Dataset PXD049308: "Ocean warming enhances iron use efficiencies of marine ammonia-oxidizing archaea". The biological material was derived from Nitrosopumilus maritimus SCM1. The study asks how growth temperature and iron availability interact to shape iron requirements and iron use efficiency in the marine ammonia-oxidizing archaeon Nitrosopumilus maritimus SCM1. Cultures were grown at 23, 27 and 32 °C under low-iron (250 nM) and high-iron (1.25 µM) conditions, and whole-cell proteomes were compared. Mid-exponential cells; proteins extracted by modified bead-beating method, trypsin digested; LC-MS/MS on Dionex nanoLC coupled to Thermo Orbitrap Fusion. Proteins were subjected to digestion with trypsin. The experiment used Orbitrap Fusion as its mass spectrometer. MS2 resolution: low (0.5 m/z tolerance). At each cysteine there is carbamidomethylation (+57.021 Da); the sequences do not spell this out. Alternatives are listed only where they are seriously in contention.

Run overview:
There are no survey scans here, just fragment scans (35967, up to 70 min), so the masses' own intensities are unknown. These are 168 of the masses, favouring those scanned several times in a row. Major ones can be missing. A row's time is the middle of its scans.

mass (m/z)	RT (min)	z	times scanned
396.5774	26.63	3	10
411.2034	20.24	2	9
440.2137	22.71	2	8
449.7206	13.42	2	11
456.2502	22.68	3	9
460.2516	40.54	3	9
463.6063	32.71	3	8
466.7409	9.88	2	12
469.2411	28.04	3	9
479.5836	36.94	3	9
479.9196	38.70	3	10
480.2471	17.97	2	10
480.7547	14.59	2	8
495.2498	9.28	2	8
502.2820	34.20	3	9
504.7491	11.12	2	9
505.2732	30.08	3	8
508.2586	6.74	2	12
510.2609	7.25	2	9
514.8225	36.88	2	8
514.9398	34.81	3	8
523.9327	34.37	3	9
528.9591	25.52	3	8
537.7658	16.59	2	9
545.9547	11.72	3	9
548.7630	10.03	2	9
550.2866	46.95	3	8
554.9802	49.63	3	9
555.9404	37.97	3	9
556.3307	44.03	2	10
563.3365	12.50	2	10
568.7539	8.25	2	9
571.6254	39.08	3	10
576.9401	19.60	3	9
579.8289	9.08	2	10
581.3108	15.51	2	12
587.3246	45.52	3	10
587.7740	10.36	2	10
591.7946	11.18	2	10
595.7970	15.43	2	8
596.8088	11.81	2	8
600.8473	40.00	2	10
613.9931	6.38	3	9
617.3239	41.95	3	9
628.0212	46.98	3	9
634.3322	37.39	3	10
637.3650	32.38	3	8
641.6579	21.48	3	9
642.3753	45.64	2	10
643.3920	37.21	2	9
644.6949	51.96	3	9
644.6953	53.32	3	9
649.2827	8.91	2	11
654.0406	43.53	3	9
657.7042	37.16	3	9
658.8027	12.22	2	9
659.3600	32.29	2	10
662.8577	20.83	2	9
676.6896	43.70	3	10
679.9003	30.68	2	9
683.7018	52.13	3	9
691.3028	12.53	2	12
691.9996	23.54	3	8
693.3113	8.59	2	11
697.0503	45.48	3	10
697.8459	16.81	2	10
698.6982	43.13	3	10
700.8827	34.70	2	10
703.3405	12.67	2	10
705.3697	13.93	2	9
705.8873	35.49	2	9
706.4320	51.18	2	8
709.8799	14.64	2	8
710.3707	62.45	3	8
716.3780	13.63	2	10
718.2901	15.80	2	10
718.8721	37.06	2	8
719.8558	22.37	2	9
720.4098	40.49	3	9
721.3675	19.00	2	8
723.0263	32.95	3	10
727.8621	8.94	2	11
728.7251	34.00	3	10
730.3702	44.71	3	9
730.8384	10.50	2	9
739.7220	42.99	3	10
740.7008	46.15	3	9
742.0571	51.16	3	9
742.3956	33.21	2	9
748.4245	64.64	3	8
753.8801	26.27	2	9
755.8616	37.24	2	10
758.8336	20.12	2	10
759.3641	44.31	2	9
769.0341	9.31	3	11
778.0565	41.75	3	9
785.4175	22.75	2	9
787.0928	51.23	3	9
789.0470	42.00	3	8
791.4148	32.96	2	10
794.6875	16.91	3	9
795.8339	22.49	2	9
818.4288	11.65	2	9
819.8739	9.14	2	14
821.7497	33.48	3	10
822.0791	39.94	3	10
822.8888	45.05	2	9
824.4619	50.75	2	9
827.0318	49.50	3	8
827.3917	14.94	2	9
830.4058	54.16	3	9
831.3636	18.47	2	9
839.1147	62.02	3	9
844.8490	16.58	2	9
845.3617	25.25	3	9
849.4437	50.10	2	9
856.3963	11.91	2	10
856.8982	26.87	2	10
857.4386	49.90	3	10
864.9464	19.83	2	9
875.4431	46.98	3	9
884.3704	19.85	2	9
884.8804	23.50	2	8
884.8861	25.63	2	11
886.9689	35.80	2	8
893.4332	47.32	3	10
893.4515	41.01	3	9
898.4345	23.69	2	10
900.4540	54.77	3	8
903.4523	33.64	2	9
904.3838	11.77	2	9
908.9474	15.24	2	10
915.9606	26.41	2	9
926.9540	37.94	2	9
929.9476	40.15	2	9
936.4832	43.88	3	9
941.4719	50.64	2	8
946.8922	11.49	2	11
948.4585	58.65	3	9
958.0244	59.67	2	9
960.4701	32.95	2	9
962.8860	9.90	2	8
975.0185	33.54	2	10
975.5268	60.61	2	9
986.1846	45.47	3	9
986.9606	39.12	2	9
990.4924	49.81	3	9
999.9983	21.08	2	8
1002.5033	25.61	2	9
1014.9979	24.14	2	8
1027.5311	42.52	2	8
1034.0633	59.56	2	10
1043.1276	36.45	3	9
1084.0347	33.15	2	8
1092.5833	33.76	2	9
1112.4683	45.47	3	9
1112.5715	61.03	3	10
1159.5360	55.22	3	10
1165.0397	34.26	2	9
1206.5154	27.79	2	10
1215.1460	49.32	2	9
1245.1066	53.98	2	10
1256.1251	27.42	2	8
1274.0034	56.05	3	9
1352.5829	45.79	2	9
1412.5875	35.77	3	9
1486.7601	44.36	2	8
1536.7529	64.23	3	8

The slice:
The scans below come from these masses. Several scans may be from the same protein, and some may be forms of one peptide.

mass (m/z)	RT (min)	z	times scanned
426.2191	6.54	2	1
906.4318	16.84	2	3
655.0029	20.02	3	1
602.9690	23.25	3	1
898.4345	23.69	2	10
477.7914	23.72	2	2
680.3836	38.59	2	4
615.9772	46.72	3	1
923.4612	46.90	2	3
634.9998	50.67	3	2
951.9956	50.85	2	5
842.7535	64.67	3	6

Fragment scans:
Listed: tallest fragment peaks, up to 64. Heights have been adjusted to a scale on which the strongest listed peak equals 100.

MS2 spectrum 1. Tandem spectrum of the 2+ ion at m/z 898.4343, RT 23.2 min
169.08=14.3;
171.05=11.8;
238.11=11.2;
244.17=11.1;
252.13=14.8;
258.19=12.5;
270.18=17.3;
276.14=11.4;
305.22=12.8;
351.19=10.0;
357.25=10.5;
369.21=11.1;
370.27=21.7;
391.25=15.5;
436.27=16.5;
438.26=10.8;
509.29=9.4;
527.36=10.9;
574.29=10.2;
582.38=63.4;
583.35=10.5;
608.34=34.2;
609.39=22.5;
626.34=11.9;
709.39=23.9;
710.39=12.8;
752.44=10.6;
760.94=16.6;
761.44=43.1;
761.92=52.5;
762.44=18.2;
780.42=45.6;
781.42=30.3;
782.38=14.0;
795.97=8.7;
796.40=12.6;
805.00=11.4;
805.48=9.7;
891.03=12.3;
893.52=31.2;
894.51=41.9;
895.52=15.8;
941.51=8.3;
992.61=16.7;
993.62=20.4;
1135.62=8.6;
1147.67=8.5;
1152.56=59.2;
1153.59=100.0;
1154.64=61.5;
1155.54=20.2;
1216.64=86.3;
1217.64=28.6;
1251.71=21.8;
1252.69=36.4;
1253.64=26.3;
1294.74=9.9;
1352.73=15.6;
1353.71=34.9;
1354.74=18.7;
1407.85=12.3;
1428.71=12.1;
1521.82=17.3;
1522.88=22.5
Fragment annotation:
m/z 305.22: y3 +GTK
m/z 436.27: y4 +M
m/z 608.34: y6 +GD
m/z 709.39: y7 +T
m/z 780.42: y8 +A
m/z 893.52: y9 +I
m/z 992.61: y10 +V
m/z 1152.56: y11 +C
m/z 1251.71: y12 +V
m/z 1352.73: y13 +T
m/z 760.94: y15++ +PA
m/z 276.14: b3 +TSS
m/z 1135.62: y11-NH3
m/z 171.05: b2-H2O
m/z 258.19: b3-H2O
m/z 527.36: b6-H2O
m/z 626.34: b7-H2O
m/z 710.39: y7 M+1
Potential peptides:
#1 TSSPATVCVIATGDMGTK: 0.99

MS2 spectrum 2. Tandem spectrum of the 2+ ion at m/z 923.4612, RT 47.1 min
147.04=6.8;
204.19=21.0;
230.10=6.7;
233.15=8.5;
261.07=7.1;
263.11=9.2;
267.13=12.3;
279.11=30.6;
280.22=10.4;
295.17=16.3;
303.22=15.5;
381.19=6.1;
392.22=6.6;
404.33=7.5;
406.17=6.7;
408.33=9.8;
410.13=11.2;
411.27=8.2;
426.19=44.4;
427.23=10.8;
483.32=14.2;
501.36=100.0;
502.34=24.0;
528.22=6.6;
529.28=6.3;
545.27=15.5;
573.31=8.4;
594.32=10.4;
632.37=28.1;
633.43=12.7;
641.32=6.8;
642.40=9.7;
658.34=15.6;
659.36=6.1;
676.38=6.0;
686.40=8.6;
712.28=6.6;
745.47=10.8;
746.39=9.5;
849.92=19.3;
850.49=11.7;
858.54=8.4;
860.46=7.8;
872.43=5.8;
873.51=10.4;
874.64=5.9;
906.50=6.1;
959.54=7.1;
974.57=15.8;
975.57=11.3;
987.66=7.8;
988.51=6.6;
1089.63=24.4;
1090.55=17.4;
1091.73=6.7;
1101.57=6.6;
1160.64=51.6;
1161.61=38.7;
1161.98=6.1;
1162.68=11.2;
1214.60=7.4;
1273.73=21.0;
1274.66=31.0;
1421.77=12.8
Fragment annotation:
m/z 147.04: y1 +K
m/z 204.19: y2 +G
m/z 303.22: y3 +V
m/z 404.33: y4 +T
m/z 501.36: y5 +P
m/z 632.37: y6 +M
m/z 745.47: y7 +I
m/z 873.51: y8 +Q
m/z 974.57: y9 +T
m/z 1089.63: y10 +D
m/z 1160.64: y11 +A
m/z 1273.73: y12 +L
m/z 279.11: b2 +YD
m/z 426.19: b3 +F
m/z 573.31: b4 +F
m/z 686.40: b5 +L
m/z 872.43: b7 +AD
m/z 1101.57: b9 +TQ
m/z 1214.60: b10 +I
m/z 483.32: y5-H2O
m/z 261.07: b2-H2O
m/z 408.33: b3-H2O
m/z 658.34: a5
m/z 545.27: a4 or y10++
m/z 427.23: b3 M+1
m/z 502.34: y5 M+1
m/z 633.43: y6 M+1
m/z 874.64: y8 M+1
m/z 975.57: y9 M+1
m/z 1090.55: y10 M+1
m/z 1161.61: y11 M+1
Potential peptides:
#1 YDFFLADTQIMPTVGK: 0.99

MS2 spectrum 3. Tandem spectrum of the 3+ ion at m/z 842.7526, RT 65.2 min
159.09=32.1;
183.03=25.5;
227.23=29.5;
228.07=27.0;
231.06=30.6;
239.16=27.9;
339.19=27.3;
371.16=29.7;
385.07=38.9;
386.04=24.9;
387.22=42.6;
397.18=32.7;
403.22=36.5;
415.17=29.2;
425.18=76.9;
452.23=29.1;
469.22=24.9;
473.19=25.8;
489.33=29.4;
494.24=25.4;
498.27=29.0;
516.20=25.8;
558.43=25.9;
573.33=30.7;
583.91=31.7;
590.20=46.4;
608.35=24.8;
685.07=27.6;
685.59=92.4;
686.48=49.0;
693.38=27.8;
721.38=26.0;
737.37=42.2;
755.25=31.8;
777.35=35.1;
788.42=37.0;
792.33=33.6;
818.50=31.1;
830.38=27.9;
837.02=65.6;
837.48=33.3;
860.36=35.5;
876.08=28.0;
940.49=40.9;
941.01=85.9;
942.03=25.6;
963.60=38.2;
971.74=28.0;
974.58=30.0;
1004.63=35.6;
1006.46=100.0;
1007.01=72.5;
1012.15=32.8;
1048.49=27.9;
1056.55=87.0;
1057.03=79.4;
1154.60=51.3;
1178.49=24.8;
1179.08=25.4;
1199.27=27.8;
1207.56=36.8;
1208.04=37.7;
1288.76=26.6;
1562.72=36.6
Fragment annotation:
m/z 830.38: y8
m/z 818.50: y16++
m/z 940.49: y18++ +ED
m/z 1006.46: y19++ +M
m/z 1056.55: y20++ +T
m/z 1178.49: y22++ +DE
m/z 1207.56: y23++ +G
m/z 415.17: b4
m/z 516.20: b5 +T
m/z 371.16: y3-H2O
m/z 397.18: b4-H2O
m/z 498.27: b5-H2O
m/z 837.02: precursor-H2O+++
Potential peptides:
#1 IGDETMEDADLAINAHAVLSAIEK: 0.90

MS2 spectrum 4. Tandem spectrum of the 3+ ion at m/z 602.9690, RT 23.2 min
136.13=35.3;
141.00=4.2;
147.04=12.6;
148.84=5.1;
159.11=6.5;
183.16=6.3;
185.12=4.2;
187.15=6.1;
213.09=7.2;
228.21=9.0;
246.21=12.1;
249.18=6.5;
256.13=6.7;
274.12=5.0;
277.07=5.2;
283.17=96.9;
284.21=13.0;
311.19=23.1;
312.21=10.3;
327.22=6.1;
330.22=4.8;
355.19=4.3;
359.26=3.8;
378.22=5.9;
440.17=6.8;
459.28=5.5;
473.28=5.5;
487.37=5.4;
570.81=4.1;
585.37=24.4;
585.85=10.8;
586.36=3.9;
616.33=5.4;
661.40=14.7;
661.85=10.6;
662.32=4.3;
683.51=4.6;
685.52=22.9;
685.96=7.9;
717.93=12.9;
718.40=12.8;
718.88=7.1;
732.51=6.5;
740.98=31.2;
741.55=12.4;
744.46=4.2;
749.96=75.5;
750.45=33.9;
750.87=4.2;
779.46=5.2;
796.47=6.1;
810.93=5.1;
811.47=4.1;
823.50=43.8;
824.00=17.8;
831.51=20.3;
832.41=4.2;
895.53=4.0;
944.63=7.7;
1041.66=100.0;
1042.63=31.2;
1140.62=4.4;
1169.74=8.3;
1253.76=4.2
Fragment annotation:
m/z 147.04: y1 +K
m/z 779.46: y7
m/z 661.40: y12++
m/z 717.93: y13++ +I
m/z 810.93: y15++ +SV
m/z 187.15: b2 +AD
m/z 274.12: b3 +S
m/z 256.13: b3-H2O
m/z 355.19: b4-H2O
m/z 159.11: a2
m/z 246.21: a3
Potential peptides:
#1 ADSVIGNEELDKFGANK: 0.90

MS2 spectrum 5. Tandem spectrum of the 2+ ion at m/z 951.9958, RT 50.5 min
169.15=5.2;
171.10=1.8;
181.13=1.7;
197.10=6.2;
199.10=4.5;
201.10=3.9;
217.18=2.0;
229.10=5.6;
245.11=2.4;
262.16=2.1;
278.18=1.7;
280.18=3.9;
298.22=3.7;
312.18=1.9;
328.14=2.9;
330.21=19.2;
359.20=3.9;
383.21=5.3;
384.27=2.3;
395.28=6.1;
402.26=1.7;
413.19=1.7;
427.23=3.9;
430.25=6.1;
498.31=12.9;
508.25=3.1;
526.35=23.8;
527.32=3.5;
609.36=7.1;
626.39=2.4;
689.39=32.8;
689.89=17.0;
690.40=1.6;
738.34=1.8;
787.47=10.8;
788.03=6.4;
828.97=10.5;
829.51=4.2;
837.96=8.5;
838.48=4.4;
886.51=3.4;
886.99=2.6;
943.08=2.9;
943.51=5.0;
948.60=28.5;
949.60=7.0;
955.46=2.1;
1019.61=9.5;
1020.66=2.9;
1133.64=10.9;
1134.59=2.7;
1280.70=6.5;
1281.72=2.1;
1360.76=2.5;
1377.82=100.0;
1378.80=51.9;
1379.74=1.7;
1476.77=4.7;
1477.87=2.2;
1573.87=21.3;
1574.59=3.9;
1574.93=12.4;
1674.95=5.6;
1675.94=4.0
Fragment annotation:
m/z 262.16: y2 +SR
m/z 609.36: y5 +SFL
m/z 738.34: y6 +E
m/z 948.60: y8 +PI
m/z 1019.61: y9 +A
m/z 1133.64: y10 +N
m/z 1280.70: y11 +F
m/z 1377.82: y12 +P
m/z 689.39: y12++
m/z 1476.77: y13 +V
m/z 1573.87: y14 +P
m/z 787.47: y14++
m/z 1674.95: y15 +T
m/z 837.96: y15++
m/z 886.51: y16++ +P
m/z 229.10: b2 +MP
m/z 330.21: b3 +T
m/z 427.23: b4 +P
m/z 526.35: b5 +V
m/z 955.46: b9
m/z 245.11: y2-NH3
m/z 1360.76: y12-NH3
m/z 828.97: y15-H2O++
m/z 312.18: b3-H2O
m/z 508.25: b5-H2O
m/z 201.10: a2
m/z 498.31: a5
m/z 943.08: precursor-H2O++
m/z 527.32: b5 M+1
m/z 949.60: y8 M+1
m/z 1020.66: y9 M+1
m/z 1134.59: y10 M+1
m/z 1281.72: y11 M+1
m/z 1378.80: y12 M+1
m/z 1477.87: y13 M+1
m/z 1675.94: y15 M+1
Potential peptides:
#1 MPTPVPFNAPIESFLSR: 0.99

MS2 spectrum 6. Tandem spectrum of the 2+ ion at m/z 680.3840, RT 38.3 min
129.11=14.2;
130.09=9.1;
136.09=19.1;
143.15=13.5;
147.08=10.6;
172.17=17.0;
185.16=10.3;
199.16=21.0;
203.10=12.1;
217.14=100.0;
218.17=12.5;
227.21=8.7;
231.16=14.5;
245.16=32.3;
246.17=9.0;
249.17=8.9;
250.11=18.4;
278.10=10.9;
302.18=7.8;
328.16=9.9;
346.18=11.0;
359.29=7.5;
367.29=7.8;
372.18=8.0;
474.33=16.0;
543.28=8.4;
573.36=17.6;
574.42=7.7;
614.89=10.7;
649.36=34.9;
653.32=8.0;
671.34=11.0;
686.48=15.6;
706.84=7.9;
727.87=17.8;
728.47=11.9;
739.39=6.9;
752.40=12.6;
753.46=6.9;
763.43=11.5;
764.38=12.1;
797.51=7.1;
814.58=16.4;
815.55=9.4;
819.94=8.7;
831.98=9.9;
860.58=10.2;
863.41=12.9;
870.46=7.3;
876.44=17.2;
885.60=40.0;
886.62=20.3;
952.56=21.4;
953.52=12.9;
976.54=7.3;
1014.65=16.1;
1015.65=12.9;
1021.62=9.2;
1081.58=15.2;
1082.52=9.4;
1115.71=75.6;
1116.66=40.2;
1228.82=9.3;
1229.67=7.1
Fragment annotation:
m/z 147.08: y1 +K
m/z 359.29: y3 +IV
m/z 474.33: y4 +D
m/z 573.36: y5 +V
m/z 686.48: y6 +L
m/z 814.58: y7 +Q
m/z 885.60: y8 +A
m/z 1014.65: y9 +E
m/z 1115.71: y10 +T
m/z 1228.82: y11 +I
m/z 614.89: y11++
m/z 245.16: b2 +MI
m/z 346.18: b3 +T
m/z 129.11: y1-H2O
m/z 797.51: y7-NH3
m/z 227.21: b2-H2O
m/z 328.16: b3-H2O
m/z 217.14: a2
m/z 671.34: precursor-H2O++
m/z 574.42: y5 M+1
m/z 815.55: y7 M+1
m/z 1015.65: y9 M+1
m/z 1116.66: y10 M+1
m/z 1229.67: y11 M+1
Potential peptides:
#1 MITEAQLVDIVK: 0.99

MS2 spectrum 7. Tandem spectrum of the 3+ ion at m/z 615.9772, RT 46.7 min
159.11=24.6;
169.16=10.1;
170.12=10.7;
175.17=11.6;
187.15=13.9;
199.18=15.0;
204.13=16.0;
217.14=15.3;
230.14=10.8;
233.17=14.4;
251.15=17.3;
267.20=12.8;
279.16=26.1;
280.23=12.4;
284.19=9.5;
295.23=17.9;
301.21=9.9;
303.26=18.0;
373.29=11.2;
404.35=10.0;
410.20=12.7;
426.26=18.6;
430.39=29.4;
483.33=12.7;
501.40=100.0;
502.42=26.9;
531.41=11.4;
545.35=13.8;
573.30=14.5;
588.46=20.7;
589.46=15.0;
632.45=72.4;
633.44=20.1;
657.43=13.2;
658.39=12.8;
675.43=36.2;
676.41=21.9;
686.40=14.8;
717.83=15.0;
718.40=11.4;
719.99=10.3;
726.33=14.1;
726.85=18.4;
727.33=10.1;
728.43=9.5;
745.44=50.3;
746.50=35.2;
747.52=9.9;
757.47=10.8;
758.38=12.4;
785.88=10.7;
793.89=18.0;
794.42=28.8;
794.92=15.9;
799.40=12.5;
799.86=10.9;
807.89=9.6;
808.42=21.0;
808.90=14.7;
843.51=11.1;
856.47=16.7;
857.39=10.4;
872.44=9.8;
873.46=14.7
Same neutral mass as scan 2, in a different charge state and at about the same time. Shared peaks include scan 2's b7, y2, y3, y4, y5, y6, y7 and y8.
Fragment annotation:
m/z 204.13: y2 +GK
m/z 303.26: y3 +V
m/z 404.35: y4 +T
m/z 501.40: y5 +P
m/z 632.45: y6 +M
m/z 745.44: y7 +I
m/z 873.46: y8 +Q
m/z 545.35: y10++ +DT
m/z 279.16: b2 +YD
m/z 426.26: b3 +F
m/z 573.30: b4 +F
m/z 686.40: b5 +L
m/z 757.47: b6 +A
m/z 872.44: b7 +D
m/z 187.15: y2-NH3
m/z 483.33: y5-H2O
m/z 502.42: y5 M+1
m/z 633.44: y6 M+1
Potential peptides:
#1 YDFFLADTQIMPTVGK: 0.99

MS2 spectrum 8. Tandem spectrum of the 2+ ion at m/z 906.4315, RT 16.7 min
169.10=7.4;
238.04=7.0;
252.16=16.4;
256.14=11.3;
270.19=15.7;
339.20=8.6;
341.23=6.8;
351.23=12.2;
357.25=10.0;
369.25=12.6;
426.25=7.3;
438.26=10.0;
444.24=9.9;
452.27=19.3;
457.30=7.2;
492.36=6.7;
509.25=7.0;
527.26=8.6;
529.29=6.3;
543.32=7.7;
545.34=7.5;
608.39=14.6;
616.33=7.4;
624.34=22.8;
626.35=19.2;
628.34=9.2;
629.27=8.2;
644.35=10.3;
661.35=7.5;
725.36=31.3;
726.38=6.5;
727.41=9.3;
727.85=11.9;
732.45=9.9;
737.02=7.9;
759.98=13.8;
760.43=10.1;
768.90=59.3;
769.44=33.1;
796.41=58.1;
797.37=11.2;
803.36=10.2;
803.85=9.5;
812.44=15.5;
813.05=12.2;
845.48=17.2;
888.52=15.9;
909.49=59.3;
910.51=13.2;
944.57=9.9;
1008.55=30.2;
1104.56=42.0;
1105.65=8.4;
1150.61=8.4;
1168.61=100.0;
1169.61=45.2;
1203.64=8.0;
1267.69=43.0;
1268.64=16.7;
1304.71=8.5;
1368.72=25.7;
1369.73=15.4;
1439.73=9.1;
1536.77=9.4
Relative to scan 1, the neutral mass is about 15.99 Da heavier. Moved by the same mass: scan 1's y4 to 452.27, y6 to 624.34, y7 to 725.36, y8 to 796.41, y9 to 909.49.
Fragment annotation:
m/z 452.27: y4
m/z 624.34: y6 +GD
m/z 725.36: y7 +T
m/z 796.41: y8 +A
m/z 909.49: y9 +I
m/z 1008.55: y10 +V
m/z 1168.61: y11 +C
m/z 1267.69: y12 +V
m/z 1368.72: y13 +T
m/z 1439.73: y14 +A
m/z 1536.77: y15 +P
m/z 768.90: y15++
m/z 812.44: y16++ +S
m/z 444.24: b5
m/z 545.34: b6 +T
m/z 644.35: b7 +V
m/z 1150.61: y11-H2O
m/z 759.98: y15-H2O++
m/z 426.25: b5-H2O
m/z 527.26: b6-H2O
m/z 626.35: b7-H2O
m/z 616.33: a7
m/z 726.38: y7 M+1
m/z 797.37: y8 M+1
m/z 910.51: y9 M+1
m/z 1169.61: y11 M+1
m/z 1268.64: y12 M+1
m/z 1369.73: y13 M+1
Potential peptides:
#1 TSSPATVCVIATGDM[Oxidation]GTK: 0.99

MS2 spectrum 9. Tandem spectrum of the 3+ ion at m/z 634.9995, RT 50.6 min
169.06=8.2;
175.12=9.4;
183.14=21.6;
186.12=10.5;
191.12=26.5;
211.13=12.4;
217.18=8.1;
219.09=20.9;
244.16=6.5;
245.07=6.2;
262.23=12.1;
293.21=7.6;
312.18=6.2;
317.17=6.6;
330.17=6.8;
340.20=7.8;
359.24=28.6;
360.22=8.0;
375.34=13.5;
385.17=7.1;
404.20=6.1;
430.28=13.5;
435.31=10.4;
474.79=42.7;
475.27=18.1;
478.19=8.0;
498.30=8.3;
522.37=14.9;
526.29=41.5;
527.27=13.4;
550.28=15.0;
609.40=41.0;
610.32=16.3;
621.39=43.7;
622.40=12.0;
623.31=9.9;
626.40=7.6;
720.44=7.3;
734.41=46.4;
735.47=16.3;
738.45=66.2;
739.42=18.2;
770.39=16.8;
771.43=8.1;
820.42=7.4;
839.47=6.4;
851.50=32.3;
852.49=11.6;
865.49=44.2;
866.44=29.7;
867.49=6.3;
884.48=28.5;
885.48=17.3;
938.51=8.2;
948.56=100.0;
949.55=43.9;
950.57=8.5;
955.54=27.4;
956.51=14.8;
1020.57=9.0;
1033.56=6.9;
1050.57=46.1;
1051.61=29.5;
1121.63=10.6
The same neutral mass as scan 5, in a different charge state and at about the same time. Shared peaks include that scan's b3, b5, b9, y2, y5, y6 and y8.
Fragment annotation:
m/z 175.12: y1 +R
m/z 262.23: y2 +S
m/z 375.34: y3 +L
m/z 522.37: y4 +F
m/z 609.40: y5 +S
m/z 738.45: y6 +E
m/z 851.50: y7 +I
m/z 948.56: y8 +P
m/z 474.79: y8++
m/z 330.17: b3 +MPT
m/z 526.29: b5 +PV
m/z 770.39: b7 +PF
m/z 884.48: b8 +N
m/z 955.54: b9 +A
m/z 478.19: b9++
m/z 244.16: y2-H2O
m/z 720.44: y6-H2O
m/z 211.13: b2-H2O
m/z 938.51: b9-NH3
m/z 498.30: a5
m/z 527.27: b5 M+1
m/z 610.32: y5 M+1
m/z 739.42: y6 M+1
m/z 771.43: b7 M+1
m/z 852.49: y7 M+1
m/z 885.48: b8 M+1
m/z 949.55: y8 M+1
m/z 956.51: b9 M+1
Potential peptides:
#1 MPTPVPFNAPIESFLSR: 0.99

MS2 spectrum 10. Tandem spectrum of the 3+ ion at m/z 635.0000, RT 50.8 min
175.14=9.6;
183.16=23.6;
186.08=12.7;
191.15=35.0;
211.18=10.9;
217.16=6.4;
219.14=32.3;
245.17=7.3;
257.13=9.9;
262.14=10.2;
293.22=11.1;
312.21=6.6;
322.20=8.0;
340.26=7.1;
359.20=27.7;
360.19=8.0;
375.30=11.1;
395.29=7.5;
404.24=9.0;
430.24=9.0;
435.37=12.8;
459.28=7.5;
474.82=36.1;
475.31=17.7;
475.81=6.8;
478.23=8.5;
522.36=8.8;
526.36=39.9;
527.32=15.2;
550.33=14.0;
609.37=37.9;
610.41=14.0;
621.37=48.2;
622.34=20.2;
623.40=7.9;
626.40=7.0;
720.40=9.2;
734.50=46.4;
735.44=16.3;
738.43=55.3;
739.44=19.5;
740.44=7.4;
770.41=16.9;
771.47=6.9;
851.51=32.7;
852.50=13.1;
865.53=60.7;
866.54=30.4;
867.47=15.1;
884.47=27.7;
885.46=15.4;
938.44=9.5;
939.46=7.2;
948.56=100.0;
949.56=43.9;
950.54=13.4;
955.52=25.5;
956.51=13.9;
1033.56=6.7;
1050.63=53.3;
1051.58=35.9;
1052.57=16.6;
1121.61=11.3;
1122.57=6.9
The same neutral mass as scan 5, in a different charge state and at about the same time. The peaks in common include that scan's b5, b9, y2, y5, y6 and y8.
Fragment annotation:
m/z 175.14: y1 +R
m/z 262.14: y2 +S
m/z 375.30: y3 +L
m/z 522.36: y4 +F
m/z 609.37: y5 +S
m/z 738.43: y6 +E
m/z 851.51: y7 +I
m/z 948.56: y8 +P
m/z 474.82: y8++
m/z 526.36: b5
m/z 623.40: b6 +P
m/z 770.41: b7 +F
m/z 884.47: b8 +N
m/z 955.52: b9 +A
m/z 478.23: b9++
m/z 245.17: y2-NH3
m/z 720.40: y6-H2O
m/z 211.18: b2-H2O
m/z 938.44: b9-NH3
m/z 527.32: b5 M+1
m/z 610.41: y5 M+1
m/z 739.44: y6 M+1
m/z 771.47: b7 M+1
m/z 852.50: y7 M+1
m/z 885.46: b8 M+1
m/z 939.46: b9-NH3 M+1
m/z 949.56: y8 M+1
m/z 956.51: b9 M+1
Potential peptides:
#1 MPTPVPFNAPIESFLSR: 0.99

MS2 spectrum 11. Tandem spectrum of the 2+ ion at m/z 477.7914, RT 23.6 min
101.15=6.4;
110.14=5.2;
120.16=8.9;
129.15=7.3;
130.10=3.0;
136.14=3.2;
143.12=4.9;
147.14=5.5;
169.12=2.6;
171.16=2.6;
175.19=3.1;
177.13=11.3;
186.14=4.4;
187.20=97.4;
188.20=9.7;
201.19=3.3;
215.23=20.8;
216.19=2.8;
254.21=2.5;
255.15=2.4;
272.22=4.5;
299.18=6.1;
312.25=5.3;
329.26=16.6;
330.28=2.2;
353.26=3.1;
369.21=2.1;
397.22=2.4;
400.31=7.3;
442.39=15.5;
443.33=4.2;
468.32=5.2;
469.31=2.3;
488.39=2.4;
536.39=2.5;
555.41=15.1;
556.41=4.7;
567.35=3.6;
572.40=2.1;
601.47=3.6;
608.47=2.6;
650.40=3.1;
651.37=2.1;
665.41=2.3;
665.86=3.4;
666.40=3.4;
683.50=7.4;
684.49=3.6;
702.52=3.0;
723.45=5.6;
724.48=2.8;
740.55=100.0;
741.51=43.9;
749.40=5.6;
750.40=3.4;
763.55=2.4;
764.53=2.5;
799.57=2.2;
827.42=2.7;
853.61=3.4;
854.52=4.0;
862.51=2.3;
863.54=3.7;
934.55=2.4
Fragment annotation:
m/z 175.19: y1 +R
m/z 329.26: y3 +GP
m/z 442.39: y4 +L
m/z 555.41: y5 +L
m/z 740.55: y7 +GQ
m/z 853.61: y8 +L
m/z 215.23: b2 +TL
m/z 400.31: b4 +GQ
m/z 312.25: y3-NH3
m/z 723.45: y7-NH3
m/z 608.47: b6-H2O
m/z 763.55: b8-NH3
m/z 187.20: a2
m/z 443.33: y4 M+1
m/z 556.41: y5 M+1
m/z 724.48: y7-NH3 M+1
m/z 741.51: y7 M+1
Potential peptides:
#1 TLGQLLGPR: 0.99

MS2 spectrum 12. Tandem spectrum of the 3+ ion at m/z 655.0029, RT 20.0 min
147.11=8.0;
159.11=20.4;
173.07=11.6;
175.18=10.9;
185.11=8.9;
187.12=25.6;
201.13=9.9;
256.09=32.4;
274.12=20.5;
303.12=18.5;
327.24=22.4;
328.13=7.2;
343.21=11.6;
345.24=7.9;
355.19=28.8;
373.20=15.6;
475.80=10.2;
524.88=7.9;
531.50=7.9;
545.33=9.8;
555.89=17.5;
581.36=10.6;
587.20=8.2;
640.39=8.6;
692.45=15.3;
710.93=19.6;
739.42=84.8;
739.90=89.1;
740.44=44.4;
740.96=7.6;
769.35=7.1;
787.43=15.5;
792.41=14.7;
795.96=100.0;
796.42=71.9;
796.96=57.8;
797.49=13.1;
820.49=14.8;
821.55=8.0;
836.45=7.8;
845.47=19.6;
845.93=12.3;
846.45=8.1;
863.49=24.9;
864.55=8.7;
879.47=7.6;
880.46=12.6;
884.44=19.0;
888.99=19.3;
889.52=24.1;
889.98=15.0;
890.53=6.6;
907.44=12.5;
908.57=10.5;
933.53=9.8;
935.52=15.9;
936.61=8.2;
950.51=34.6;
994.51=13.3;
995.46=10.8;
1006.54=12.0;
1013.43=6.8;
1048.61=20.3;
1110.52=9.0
Compared with scan 4, the neutral mass is about 156.10 Da heavier. The peaks in common include that scan's b2 and b3. Moved by the same mass, divided by the ion's charge: scan 4's y1 to 303.12 (y2 here), y7 to 935.52 (y8 here), y12++ to 739.42 (y13++ here), y13++ to 795.96 (y14++ here), y15++ to 888.99 (y16++ here).
Fragment annotation:
m/z 175.18: y1 +R
m/z 303.12: y2 +K
m/z 545.33: y5 +GAN
m/z 692.45: y6 +F
m/z 820.49: y7 +K
m/z 935.52: y8 +D
m/z 1048.61: y9 +L
m/z 524.88: y9++
m/z 710.93: y12++ +NEE
m/z 739.42: y13++ +G
m/z 795.96: y14++ +I
m/z 845.47: y15++ +V
m/z 888.99: y16++ +S
m/z 187.12: b2 +AD
m/z 274.12: b3 +S
m/z 373.20: b4 +V
m/z 836.45: y15-H2O++
m/z 256.09: b3-H2O
m/z 355.19: b4-H2O
m/z 769.35: b8-NH3
m/z 159.11: a2
m/z 345.24: a4
m/z 821.55: y7 M+1
m/z 936.61: y8 M+1
Potential peptides:
#1 ADSVIGNEELDKFGANKR: 0.99

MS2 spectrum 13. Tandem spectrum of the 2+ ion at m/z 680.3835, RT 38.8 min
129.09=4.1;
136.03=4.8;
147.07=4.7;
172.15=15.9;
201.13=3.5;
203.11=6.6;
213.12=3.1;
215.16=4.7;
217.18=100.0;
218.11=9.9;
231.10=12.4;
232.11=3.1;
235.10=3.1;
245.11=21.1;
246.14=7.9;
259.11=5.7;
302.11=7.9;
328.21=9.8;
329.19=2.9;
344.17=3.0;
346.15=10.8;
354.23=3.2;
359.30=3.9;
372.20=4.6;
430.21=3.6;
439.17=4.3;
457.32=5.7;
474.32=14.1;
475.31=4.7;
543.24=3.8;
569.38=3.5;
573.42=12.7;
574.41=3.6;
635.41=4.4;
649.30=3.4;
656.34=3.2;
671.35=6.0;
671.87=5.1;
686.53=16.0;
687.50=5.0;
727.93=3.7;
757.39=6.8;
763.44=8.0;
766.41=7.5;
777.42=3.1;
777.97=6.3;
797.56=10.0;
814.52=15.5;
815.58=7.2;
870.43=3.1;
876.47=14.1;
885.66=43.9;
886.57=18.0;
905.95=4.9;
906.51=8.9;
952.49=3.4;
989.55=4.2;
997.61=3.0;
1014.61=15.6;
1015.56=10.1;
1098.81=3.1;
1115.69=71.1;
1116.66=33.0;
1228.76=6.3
The same precursor as scan 6 and at about the same time. Shared peaks include scan 6's y4, y5, y6, y7, y8, y9, y10 and y11.
Fragment annotation:
m/z 147.07: y1 +K
m/z 359.30: y3 +IV
m/z 474.32: y4 +D
m/z 573.42: y5 +V
m/z 686.53: y6 +L
m/z 814.52: y7 +Q
m/z 885.66: y8 +A
m/z 1014.61: y9 +E
m/z 1115.69: y10 +T
m/z 1228.76: y11 +I
m/z 245.11: b2 +MI
m/z 346.15: b3 +T
m/z 129.09: y1-H2O
m/z 797.56: y7-NH3
m/z 997.61: y9-NH3
m/z 328.21: b3-H2O
m/z 656.34: b6-H2O
m/z 217.18: a2
m/z 574.41: y5 M+1
m/z 687.50: y6 M+1
m/z 815.58: y7 M+1
m/z 1015.56: y9 M+1
m/z 1116.66: y10 M+1
Potential peptides:
#1 MITEAQLVDIVK: 0.99

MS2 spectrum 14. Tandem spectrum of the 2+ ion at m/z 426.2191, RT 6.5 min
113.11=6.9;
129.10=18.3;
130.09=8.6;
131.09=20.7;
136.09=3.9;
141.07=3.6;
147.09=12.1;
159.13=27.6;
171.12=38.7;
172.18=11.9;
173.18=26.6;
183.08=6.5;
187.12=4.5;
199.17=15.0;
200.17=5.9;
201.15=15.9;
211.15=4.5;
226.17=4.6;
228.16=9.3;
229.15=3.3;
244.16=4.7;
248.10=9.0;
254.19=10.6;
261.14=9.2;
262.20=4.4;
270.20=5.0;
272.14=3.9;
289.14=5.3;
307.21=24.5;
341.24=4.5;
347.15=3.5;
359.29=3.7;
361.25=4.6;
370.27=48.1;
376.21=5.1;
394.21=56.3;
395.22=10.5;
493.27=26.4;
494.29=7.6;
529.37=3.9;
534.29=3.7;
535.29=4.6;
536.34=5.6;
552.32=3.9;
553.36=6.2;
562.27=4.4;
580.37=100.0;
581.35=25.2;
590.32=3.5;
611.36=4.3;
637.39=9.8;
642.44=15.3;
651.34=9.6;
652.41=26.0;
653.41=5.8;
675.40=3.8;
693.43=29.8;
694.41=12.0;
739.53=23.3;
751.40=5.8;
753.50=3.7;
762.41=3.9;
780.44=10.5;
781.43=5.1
Fragment annotation:
m/z 147.09: y1 +K
m/z 307.21: y2 +C
m/z 394.21: y3 +S
m/z 493.27: y4 +V
m/z 580.37: y5 +S
m/z 693.43: y6 +L
m/z 780.44: y7 +S
m/z 159.13: b2 +AS
m/z 272.14: b3 +L
m/z 359.29: b4 +S
m/z 129.10: y1-H2O
m/z 289.14: y2-H2O
m/z 376.21: y3-H2O
m/z 562.27: y5-H2O
m/z 675.40: y6-H2O
m/z 762.41: y7-H2O
m/z 141.07: b2-H2O
m/z 254.19: b3-H2O
m/z 341.24: b4-H2O
m/z 131.09: a2
m/z 244.16: a3
m/z 395.22: y3 M+1
m/z 494.29: y4 M+1
m/z 581.35: y5 M+1
m/z 694.41: y6 M+1
m/z 781.43: y7 M+1
Potential peptides:
#1 ASLSVSCK: 0.99

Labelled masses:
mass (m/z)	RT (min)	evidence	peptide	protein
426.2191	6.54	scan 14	ASLSVSCK	rpl1
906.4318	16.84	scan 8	TSSPATVCVIATGDM[Oxidation]GTK	rpl1
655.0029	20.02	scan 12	ADSVIGNEELDKFGANKR	rpl1
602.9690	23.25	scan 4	ADSVIGNEELDKFGANK	rpl1
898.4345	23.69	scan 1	TSSPATVCVIATGDMGTK	rpl1
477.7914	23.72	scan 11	TLGQLLGPR	rpl1
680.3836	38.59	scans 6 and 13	MITEAQLVDIVK	rpl1
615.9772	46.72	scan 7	YDFFLADTQIMPTVGK	rpl1
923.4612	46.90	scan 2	YDFFLADTQIMPTVGK	rpl1
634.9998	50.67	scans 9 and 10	MPTPVPFNAPIESFLSR	rpl1
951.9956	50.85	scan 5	MPTPVPFNAPIESFLSR	rpl1
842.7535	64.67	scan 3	IGDETMEDADLAINAHAVLSAIEK	rpl1

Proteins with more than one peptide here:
- Scans 1, 2, 3, 4, 5, 6, 7, 8, 9, 10, 11, 12, 13 and 14: 9 peptides of Large ribosomal subunit protein uL1 (rpl1, A9A579). These scans cover residues 1-12, 53-70, 76-93, 102-126, 129-145 and 156-187 of its 220 residues.